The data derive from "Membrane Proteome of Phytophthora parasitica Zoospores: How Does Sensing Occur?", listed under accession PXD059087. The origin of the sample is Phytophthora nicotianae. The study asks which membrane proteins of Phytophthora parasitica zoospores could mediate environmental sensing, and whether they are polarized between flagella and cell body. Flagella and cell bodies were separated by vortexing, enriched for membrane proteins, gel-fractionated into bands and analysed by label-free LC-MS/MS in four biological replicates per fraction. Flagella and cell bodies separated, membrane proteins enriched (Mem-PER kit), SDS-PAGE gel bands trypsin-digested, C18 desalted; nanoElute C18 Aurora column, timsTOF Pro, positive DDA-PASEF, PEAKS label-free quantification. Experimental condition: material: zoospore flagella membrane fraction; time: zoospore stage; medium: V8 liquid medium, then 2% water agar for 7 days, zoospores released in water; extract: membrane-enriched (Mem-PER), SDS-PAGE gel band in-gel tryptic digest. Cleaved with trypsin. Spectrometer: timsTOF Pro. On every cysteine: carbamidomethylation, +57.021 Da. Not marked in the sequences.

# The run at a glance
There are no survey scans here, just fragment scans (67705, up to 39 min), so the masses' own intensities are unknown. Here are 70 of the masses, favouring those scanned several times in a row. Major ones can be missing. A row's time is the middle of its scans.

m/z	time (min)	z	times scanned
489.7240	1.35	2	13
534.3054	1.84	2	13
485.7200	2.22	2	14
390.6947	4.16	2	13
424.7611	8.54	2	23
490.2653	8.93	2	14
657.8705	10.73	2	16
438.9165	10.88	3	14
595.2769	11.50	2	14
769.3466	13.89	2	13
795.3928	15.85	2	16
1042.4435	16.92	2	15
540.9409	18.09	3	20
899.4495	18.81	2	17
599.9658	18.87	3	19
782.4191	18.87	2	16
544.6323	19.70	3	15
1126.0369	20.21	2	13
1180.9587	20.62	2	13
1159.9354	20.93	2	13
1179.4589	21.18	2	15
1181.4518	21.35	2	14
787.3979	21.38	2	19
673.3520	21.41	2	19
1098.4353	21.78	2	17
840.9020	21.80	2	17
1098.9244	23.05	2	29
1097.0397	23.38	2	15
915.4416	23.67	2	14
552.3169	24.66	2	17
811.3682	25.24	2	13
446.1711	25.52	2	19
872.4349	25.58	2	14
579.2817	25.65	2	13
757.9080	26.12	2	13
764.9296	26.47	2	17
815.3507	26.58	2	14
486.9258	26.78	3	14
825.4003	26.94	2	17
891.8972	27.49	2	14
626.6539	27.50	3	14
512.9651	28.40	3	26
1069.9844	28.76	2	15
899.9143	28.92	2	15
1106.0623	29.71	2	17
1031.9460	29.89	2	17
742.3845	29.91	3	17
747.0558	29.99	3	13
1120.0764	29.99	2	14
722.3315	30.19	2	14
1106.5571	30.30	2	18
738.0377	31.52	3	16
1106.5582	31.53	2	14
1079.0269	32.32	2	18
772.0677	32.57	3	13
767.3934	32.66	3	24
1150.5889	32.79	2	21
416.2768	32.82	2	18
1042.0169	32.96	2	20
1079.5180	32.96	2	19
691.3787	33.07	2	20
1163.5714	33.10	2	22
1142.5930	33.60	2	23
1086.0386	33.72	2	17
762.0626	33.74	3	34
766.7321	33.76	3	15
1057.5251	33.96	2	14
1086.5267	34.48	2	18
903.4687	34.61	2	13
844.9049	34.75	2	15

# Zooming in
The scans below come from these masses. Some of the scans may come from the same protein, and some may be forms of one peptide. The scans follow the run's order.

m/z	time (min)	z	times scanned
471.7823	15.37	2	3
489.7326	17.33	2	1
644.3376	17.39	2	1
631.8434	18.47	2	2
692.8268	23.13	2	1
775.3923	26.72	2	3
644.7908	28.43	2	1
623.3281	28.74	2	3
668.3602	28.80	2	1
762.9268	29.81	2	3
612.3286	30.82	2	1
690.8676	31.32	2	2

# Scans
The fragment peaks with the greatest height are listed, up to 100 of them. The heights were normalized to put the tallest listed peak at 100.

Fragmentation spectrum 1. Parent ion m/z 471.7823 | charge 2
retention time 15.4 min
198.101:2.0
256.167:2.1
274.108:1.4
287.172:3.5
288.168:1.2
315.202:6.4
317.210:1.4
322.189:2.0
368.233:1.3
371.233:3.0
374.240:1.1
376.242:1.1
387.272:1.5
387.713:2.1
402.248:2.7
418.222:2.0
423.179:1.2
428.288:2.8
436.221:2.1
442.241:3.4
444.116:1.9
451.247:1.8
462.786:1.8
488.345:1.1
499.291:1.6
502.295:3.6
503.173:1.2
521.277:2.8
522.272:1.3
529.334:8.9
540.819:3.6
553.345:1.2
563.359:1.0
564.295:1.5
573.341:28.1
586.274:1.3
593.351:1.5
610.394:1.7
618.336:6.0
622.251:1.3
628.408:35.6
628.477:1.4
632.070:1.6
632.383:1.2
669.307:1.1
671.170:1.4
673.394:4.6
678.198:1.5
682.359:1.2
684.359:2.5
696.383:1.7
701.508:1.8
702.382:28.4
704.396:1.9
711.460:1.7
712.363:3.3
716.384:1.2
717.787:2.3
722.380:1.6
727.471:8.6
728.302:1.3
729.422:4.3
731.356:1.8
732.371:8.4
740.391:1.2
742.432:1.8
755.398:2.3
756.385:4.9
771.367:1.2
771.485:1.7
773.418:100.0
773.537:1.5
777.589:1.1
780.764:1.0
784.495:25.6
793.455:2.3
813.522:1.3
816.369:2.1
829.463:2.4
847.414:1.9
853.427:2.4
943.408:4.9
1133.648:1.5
Assignments:
y3 +PAK	315.202
y4 +I	428.288
y5 +T	529.334
y6 +V	628.408
y7 +V	727.471
y8 +G	784.495
y5-H2O++	256.167
y6-H2O	610.394
prec-H2O++	462.786
Peptide matches:
* GTGVVTIPAK: 0.90
Source protein: Exocyst complex component 8 (AM587_10014221, A0A0W8DPE6)

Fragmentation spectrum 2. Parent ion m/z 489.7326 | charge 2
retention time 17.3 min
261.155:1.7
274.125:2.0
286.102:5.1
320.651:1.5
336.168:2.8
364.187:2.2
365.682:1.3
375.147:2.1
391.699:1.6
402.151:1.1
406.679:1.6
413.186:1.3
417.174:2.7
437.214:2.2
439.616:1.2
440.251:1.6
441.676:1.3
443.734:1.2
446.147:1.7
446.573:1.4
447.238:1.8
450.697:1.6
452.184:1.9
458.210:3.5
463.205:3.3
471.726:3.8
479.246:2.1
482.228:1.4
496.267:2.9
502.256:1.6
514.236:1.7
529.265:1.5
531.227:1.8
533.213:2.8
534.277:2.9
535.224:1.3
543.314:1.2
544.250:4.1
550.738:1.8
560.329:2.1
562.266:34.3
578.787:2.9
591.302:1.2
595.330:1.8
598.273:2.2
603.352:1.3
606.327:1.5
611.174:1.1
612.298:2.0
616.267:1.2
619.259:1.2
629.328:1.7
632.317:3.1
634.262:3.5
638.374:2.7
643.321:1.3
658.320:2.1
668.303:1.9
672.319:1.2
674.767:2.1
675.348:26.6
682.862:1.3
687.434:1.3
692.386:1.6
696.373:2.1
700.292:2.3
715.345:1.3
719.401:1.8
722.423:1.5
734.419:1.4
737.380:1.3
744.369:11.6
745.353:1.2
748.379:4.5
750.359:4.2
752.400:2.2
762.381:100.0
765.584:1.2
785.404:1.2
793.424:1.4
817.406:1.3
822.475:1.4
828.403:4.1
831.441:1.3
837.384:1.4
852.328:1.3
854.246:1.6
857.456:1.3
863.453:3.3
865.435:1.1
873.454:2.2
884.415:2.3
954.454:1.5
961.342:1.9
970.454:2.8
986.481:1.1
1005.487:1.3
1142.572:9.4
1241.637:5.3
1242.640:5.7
Assignments:
y2 +NK	261.155
y3 +W	447.238
y4 +D	562.266
y5 +L	675.348
y6 +S	762.381
y4-H2O	544.250
y5-NH3	658.320
y6-H2O	744.369
y6-NH3	745.353
b3-H2O	286.102
b6-H2O	700.292
Peptide matches:
* DTSLDWNK: 0.99
Source protein: TRAF3-interacting protein 1 (L917_04070, W2LQQ0)

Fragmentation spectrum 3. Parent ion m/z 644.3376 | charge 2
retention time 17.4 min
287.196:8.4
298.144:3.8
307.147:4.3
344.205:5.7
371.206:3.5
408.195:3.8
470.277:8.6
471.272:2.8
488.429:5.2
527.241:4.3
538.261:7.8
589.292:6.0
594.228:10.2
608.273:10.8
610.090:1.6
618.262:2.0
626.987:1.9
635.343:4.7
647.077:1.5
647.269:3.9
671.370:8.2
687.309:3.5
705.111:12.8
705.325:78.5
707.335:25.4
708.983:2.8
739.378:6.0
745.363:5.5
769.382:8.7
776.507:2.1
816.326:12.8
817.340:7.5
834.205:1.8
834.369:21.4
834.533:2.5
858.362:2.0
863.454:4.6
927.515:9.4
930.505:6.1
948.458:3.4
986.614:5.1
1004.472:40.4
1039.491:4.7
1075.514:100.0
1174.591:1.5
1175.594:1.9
Assignments:
y2 +CK	307.147
y3 +T	408.195
y5 +EA	608.273
y6 +P	705.325
y7 +E	834.369
y9 +GL	1004.472
y10 +A	1075.514
y10++	538.261
y11 +V	1174.591
y6-H2O	687.309
y7-NH3	817.340
y11 isotope	1175.594
Peptide matches:
* IVAGLEPEATCK: 0.99
Source protein: TRAF3-interacting protein 1 (L917_04070, W2LQQ0)

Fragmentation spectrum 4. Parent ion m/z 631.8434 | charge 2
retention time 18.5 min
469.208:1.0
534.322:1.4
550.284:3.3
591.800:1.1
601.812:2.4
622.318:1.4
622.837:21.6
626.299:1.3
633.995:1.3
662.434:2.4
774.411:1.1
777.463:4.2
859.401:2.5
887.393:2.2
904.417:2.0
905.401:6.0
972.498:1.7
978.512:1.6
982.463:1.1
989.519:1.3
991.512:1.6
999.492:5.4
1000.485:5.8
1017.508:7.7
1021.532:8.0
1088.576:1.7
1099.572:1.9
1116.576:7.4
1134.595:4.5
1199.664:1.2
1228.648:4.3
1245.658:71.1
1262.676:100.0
Assignments:
y5	662.434
y6 +D	777.463
y8 +DE	1021.532
b7	904.417
b8 +I	1017.508
b9 +V	1116.576
b7-NH3	887.393
b8-H2O	999.492
b8-NH3	1000.485
b9-NH3++	550.284
a9	1088.576
prec-H2O++	622.837
prec	1262.676
Peptide matches:
* QLDEDRFIVK: 0.99
Source protein: 26S protease regulatory subunit 10B (AM587_10011281, W2LCC5)

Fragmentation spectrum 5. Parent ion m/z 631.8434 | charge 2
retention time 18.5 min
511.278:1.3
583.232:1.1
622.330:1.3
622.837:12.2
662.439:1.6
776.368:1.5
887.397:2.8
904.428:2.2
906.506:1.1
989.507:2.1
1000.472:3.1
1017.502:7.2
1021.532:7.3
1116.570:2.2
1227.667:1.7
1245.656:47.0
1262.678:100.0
Same precursor as scan 4 and at about the same time. Shared peaks include that scan's b8, b9, y5 and y8.
Assignments:
y5	662.439
y7 +ED	906.506
y8 +D	1021.532
b8	1017.502
b9 +V	1116.570
b5-H2O	583.232
b7-NH3	887.397
b8-NH3	1000.472
a8	989.507
prec-H2O++	622.837
prec	1262.678
Peptide matches:
* QLDEDRFIVK: 0.99
Source protein: 26S protease regulatory subunit 10B (AM587_10011281, W2LCC5)

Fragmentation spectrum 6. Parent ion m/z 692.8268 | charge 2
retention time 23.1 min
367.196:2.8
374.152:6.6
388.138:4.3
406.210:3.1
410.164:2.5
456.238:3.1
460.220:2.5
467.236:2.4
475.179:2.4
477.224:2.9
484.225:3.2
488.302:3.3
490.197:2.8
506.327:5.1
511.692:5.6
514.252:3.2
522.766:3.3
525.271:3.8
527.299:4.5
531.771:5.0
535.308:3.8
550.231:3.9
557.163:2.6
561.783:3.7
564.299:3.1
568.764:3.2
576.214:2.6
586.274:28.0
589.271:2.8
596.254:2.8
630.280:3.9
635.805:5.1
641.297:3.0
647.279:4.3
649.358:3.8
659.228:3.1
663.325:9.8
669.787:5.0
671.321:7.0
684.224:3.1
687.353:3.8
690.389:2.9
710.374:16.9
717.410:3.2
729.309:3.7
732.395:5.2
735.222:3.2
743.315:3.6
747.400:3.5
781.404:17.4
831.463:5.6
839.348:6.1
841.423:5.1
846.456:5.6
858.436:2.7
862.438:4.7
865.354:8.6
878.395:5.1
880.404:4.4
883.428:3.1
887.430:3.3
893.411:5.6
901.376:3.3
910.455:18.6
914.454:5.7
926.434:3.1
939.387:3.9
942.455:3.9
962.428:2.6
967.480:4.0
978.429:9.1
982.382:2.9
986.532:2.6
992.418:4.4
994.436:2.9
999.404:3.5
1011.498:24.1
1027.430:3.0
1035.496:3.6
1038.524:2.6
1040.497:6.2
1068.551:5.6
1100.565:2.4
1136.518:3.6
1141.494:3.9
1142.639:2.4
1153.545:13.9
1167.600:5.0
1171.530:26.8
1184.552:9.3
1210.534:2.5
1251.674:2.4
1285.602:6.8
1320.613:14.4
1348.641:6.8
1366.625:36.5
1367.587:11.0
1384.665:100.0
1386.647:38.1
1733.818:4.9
Assignments:
y6	710.374
y7 +A	781.404
y8 +E	910.455
y9 +T	1011.498
y10 +C	1171.530
y10++	586.274
y11++ +V	635.805
b3 +NVC	374.152
b11	1210.534
y4-H2O	488.302
y7-CH4SO	717.410
y8-CH4SO	846.456
y8-NH3	893.411
internal VCTE	490.197
Peptide matches:
* NVCTEAGM(+15.99)FAIR: 0.85
Source protein: 26S protease regulatory subunit 10B (AM587_10011281, W2LCC5)

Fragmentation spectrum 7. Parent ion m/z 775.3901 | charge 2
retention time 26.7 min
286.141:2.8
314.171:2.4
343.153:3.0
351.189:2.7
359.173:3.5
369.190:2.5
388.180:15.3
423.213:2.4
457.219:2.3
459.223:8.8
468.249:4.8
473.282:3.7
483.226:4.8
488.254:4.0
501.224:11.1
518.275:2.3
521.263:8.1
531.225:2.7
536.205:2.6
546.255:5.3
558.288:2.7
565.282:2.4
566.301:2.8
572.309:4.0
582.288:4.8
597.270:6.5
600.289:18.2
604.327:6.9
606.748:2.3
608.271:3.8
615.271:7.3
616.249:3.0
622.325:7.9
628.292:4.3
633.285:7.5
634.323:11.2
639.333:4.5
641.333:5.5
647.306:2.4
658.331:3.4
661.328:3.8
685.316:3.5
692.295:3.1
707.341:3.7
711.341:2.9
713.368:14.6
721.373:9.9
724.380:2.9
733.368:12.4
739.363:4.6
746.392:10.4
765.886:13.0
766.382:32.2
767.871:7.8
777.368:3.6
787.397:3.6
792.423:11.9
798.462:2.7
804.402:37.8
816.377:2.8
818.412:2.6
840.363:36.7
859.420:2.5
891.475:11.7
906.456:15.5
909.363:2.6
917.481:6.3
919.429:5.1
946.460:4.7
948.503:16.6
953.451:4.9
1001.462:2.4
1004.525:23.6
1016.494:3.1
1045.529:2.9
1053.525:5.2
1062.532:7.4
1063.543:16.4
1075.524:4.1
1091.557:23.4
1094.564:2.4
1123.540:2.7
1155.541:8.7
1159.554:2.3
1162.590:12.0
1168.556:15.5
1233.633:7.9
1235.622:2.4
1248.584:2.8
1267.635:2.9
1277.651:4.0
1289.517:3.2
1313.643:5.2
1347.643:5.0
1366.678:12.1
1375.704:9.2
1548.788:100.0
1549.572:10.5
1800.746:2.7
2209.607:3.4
Assignments:
y4	473.282
y5 +M	604.327
y6 +E	733.368
y7 +A	804.402
y8 +L	917.481
y9 +S	1004.525
y10 +S	1091.557
y11 +A	1162.590
y12 +A	1233.633
y14 +AA	1375.704
b5	388.180
b6 +A	459.223
b7 +S	546.255
b8 +S	633.285
b11 +LAE	946.460
b8-H2O	615.271
prec-H2O++	766.382
internal LAE	314.171
Peptide matches:
* SSAAAASSLAEMNALR: 0.99
Source protein: TRAF3-interacting protein 1 (L917_04070, W2LQQ0)

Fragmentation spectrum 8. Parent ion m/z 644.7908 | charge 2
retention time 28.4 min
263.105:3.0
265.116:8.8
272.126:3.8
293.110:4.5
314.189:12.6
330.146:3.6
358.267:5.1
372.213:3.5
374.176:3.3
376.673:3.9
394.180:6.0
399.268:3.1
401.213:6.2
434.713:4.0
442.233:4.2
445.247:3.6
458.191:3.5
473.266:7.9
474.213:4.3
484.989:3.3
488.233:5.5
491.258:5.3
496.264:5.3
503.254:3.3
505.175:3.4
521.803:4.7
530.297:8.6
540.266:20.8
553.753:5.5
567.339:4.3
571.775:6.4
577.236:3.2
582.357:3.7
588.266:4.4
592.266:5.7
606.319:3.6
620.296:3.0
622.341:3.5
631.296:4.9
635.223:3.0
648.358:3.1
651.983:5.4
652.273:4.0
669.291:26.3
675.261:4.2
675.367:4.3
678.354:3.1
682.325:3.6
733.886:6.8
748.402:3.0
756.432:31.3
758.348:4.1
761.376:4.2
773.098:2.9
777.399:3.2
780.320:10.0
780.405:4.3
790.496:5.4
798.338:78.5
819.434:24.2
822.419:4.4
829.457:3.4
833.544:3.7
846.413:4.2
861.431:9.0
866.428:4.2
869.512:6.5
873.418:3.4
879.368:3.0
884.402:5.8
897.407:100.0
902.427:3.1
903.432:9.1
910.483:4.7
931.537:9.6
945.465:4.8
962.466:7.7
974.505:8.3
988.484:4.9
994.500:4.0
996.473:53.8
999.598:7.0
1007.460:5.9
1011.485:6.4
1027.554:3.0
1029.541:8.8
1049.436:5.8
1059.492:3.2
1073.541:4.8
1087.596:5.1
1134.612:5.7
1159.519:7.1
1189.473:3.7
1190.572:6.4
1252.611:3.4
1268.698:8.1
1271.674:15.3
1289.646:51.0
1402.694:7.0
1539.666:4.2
Assignments:
y5	669.291
y6 +E	798.338
y7 +V	897.407
y8 +V	996.473
y9 +Y	1159.519
b2 +EY	293.110
b4 +VV	491.258
b5 +E	620.296
y5-NH3	652.273
y6-H2O	780.320
b3-H2O	374.176
a2	265.116
Peptide matches:
* EYVVEEDFMK: 0.99
Source protein: 26S protease regulatory subunit 10B (AM587_10011281, W2LCC5)

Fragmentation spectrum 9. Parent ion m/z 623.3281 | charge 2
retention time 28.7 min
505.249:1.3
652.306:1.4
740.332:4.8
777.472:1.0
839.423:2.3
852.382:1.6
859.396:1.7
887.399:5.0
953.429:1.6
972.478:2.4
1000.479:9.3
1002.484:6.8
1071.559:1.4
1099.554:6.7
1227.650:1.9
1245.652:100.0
Compared with scan 4, this peptide measures about 17.03 Da lighter. The peaks in common include scan 4's y6. Shifted by that mass: that scan's b7 to 887.399, b8 to 1000.479, b9 to 1099.554.
Assignments:
y6	777.472
b6	740.332
b7 +F	887.399
b8 +I	1000.479
b9 +V	1099.554
a9	1071.559
Peptide matches:
* (-17.03)-QLDEDRFIVK: 0.99
Source protein: 26S protease regulatory subunit 10B (AM587_10011281, W2LCC5)

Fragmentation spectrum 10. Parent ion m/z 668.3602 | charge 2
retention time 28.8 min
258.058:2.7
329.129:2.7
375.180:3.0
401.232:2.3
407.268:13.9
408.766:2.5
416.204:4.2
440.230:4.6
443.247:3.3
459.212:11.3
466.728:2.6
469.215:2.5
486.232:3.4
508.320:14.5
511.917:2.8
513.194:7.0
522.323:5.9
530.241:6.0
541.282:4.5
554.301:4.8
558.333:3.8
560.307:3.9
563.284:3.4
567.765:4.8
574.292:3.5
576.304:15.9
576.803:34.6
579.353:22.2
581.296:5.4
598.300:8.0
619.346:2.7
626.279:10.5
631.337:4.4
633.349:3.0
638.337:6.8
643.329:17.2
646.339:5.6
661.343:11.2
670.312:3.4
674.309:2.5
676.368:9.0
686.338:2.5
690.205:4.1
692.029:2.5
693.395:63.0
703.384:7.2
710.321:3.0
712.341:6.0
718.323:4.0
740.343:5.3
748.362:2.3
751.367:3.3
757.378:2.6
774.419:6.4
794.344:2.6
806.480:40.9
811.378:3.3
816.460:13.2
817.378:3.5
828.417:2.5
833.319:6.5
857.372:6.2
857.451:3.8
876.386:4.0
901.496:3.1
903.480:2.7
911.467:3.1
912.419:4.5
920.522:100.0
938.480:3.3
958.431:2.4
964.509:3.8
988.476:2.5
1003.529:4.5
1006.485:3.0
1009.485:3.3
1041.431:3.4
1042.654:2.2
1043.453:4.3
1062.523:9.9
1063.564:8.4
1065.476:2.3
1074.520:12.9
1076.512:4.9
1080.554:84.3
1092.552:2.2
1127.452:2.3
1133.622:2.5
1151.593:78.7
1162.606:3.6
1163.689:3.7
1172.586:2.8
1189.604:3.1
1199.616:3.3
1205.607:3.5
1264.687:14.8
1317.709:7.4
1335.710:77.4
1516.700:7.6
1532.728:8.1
Assignments:
y3 +FLK	407.268
y4 +T	508.320
y5 +A	579.353
y6 +N	693.395
y7 +I	806.480
y8 +N	920.522
y9 +C	1080.554
y10 +A	1151.593
y10++	576.304
y11 +L	1264.687
b4	416.204
b5 +N	530.241
b6 +I	643.329
b7 +N	757.378
b8 +A	828.417
b10 +TF	1076.512
b11 +L	1189.604
y6-NH3	676.368
y8-NH3	903.480
y9-H2O	1062.523
b7-NH3	740.343
b8-NH3	811.378
b9-NH3	912.419
b11-NH3	1172.586
prec	1335.710
Peptide matches:
* ALACNINATFLK: 0.99
Source protein: 26S protease regulatory subunit 10B (AM587_10011281, W2LCC5)

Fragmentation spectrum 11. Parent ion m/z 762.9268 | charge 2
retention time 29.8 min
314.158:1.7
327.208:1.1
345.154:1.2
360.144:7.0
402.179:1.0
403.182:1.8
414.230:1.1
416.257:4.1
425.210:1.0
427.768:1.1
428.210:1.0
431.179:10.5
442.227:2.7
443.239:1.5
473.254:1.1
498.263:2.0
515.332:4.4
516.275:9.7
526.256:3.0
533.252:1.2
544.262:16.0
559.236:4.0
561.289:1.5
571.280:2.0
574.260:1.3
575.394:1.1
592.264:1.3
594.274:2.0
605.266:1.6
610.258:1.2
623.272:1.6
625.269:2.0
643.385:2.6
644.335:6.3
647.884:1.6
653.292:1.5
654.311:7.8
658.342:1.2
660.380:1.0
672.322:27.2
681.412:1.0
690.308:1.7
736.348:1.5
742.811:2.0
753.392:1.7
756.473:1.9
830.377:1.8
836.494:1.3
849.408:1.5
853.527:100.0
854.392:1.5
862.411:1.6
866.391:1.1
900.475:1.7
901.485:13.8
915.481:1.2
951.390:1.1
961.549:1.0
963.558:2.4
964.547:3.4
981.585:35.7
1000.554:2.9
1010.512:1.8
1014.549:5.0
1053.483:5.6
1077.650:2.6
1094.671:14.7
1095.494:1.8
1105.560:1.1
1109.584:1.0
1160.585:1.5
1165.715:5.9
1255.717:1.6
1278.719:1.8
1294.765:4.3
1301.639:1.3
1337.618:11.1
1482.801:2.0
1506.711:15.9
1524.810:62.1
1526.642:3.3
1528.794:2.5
Assignments:
y3 +QLR	416.257
y4 +V	515.332
y5 +Q	643.385
y6 +L	756.473
y7 +P	853.527
y8 +Q	981.585
y9 +L	1094.671
y10 +A	1165.715
y11 +E	1294.765
y11++	647.884
b3 +TEE	360.144
b4 +A	431.179
b5 +L	544.262
b6 +Q	672.322
b9 +PLQ	1010.512
b10 +V	1109.584
y7-NH3	836.494
y9-NH3	1077.650
b5-H2O	526.256
b6-H2O	654.311
a4	403.182
internal EALQ	442.227
Peptide matches:
* TEEALQPLQVQLR: 0.99
Source protein: TRAF3-interacting protein 1 (L917_04070, W2LQQ0)

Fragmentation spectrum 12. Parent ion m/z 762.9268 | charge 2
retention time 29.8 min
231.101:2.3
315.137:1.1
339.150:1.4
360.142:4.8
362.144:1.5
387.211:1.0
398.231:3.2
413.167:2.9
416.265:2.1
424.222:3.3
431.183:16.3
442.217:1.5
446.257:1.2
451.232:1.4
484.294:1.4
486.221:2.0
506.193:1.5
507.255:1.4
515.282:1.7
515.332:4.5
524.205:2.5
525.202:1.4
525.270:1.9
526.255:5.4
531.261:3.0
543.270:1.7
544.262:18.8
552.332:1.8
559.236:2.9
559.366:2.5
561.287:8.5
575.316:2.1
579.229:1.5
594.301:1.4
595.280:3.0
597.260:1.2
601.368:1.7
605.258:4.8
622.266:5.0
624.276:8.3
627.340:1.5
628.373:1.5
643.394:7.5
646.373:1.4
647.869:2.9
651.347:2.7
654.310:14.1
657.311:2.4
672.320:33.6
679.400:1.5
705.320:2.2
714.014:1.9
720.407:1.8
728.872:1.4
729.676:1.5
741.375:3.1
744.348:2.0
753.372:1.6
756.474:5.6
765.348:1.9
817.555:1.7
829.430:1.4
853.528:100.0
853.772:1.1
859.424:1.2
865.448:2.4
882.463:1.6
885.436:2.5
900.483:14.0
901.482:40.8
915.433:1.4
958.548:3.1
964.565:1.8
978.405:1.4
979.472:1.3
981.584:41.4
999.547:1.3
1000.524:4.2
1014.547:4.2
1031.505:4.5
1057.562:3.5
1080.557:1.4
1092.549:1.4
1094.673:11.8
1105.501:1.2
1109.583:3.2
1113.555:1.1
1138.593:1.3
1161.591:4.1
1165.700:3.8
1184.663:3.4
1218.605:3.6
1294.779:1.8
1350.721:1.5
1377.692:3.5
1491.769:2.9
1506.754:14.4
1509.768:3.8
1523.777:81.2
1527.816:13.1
The same precursor as scan 11 and at about the same time. Shared peaks include scan 11's y4, y5, y6, y7, y8, y9, y10 and y11++.
Assignments:
y3 +QLR	416.265
y4 +V	515.332
y5 +Q	643.394
y6 +L	756.474
y7 +P	853.528
y8 +Q	981.584
y9 +L	1094.673
y10 +A	1165.700
y11++ +E	647.869
b2 +TE	231.101
b3 +E	360.142
b4 +A	431.183
b5 +L	544.262
b6 +Q	672.320
b8 +PL	882.463
b10 +QV	1109.583
b12 +QL	1350.721
y8-NH3	964.565
b4-H2O	413.167
b5-H2O	526.255
b6-H2O	654.310
b10-NH3	1092.549
Peptide matches:
* TEEALQPLQVQLR: 0.99
Source protein: TRAF3-interacting protein 1 (L917_04070, W2LQQ0)

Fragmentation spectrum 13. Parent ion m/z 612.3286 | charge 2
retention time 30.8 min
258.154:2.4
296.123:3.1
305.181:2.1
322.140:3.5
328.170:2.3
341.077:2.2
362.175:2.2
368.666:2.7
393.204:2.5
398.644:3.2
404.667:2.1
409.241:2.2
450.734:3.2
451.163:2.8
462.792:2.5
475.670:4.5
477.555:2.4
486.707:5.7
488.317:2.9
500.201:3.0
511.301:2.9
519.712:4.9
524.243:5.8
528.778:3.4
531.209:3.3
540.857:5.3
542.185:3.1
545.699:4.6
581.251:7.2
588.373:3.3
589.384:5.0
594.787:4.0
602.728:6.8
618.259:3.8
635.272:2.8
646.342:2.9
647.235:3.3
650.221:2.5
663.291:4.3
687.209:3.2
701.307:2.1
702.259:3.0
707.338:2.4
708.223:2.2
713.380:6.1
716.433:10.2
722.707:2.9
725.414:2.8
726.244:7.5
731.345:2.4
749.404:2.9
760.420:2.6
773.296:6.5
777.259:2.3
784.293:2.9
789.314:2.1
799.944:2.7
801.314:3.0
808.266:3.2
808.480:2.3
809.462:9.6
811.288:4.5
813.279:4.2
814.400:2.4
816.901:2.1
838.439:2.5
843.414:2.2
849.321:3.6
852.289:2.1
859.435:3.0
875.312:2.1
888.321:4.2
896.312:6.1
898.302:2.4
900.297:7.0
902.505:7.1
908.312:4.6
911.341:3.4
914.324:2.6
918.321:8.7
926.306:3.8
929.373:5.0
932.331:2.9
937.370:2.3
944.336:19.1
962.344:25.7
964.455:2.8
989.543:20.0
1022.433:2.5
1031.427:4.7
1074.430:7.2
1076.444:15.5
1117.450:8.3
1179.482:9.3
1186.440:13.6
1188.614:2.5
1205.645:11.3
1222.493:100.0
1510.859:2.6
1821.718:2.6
Assignments:
y5	588.373
y6 +Q	716.433
y7 +W	902.505
y8 +S	989.543
b3 +SFS	322.140
b6-H2O	731.345
Peptide matches:
* SFSWQIQISK: 0.65
Source protein: Exocyst complex component 8 (AM587_10014221, A0A0W8DPE6), if the peptide is right

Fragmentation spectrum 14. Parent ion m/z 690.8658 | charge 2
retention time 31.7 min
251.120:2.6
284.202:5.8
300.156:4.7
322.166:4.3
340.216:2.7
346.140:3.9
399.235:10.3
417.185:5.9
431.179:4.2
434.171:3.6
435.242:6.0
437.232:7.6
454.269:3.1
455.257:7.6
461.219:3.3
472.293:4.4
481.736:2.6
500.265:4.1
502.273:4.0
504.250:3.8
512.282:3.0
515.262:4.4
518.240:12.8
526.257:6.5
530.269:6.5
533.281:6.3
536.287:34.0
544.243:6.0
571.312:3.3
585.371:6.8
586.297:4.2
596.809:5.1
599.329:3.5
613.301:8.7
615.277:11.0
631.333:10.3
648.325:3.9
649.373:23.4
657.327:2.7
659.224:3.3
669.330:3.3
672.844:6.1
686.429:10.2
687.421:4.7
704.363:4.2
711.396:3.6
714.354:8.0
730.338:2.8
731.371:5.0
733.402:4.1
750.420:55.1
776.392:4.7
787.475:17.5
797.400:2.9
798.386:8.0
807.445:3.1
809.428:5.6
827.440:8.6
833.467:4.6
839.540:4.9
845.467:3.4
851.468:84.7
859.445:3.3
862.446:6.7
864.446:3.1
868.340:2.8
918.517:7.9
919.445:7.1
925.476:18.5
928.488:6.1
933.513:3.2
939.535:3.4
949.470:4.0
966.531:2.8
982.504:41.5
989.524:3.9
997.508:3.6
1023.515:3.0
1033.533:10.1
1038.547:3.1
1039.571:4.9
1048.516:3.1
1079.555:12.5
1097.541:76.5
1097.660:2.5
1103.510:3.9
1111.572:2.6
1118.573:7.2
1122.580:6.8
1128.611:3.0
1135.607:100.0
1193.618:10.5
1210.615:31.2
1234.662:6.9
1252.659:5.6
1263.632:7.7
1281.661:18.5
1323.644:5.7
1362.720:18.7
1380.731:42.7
Assignments:
y3 +IM(+15.99)R	435.242
y4 +T	536.287
y5 +L	649.373
y6 +T	750.420
y7 +T	851.468
y8 +M	982.504
y9 +D	1097.541
y10 +L	1210.615
y11 +A	1281.661
b3 +VAL	284.202
b5 +DM	530.269
y4-CH4SO	472.293
y5-CH4SO	585.371
y6-NH3	733.402
y7-CH4SO	787.475
y7-H2O	833.467
y8-CH4SO	918.517
y9-CH4SO	1033.533
y10-H2O++	596.809
y11-H2O	1263.632
b6-H2O	613.301
b7-H2O	714.354
b8-H2O	827.440
b9-H2O	928.488
a5	502.273
prec	1380.731
internal ALD	300.156
Peptide matches:
* VALDMTTLTIM(+15.99)R: 0.99
Source protein: 26S protease regulatory subunit 10B (AM587_10011281, W2LCC5)

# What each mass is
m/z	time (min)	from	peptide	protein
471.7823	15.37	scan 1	GTGVVTIPAK	Exocyst complex component 8 (A0A0W8DPE6)
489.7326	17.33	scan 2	DTSLDWNK	TRAF3-interacting protein 1 (W2LQQ0)
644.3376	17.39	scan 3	IVAGLEPEATCK	TRAF3-interacting protein 1 (W2LQQ0)
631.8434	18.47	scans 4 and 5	QLDEDRFIVK	26S protease regulatory subunit 10B (W2LCC5)
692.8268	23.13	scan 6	NVCTEAGM(+15.99)FAIR	26S protease regulatory subunit 10B (W2LCC5)
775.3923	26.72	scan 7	SSAAAASSLAEMNALR	TRAF3-interacting protein 1 (W2LQQ0)
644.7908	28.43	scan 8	EYVVEEDFMK	26S protease regulatory subunit 10B (W2LCC5)
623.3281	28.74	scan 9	(-17.03)-QLDEDRFIVK	26S protease regulatory subunit 10B (W2LCC5)
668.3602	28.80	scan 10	ALACNINATFLK	26S protease regulatory subunit 10B (W2LCC5)
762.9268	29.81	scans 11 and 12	TEEALQPLQVQLR	TRAF3-interacting protein 1 (W2LQQ0)
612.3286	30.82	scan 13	SFSWQIQISK (uncertain)	Exocyst complex component 8 (A0A0W8DPE6), if the peptide is right
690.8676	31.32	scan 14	VALDMTTLTIM(+15.99)R	26S protease regulatory subunit 10B (W2LCC5)

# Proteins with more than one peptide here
- Scans 2, 3, 7, 11 and 12: 4 peptides of TRAF3-interacting protein 1 (L917_04070, W2LQQ0). These scans cover residues 120-127, 340-351, 616-631 and 683-695 of its 732 residues.
- Scans 4, 5, 6, 8, 9, 10 and 14: 5 peptides of 26S protease regulatory subunit 10B (AM587_10011281, W2LCC5). These scans cover residues 68-77, 103-114, 191-202, 350-361 and 365-374 of its 394 residues.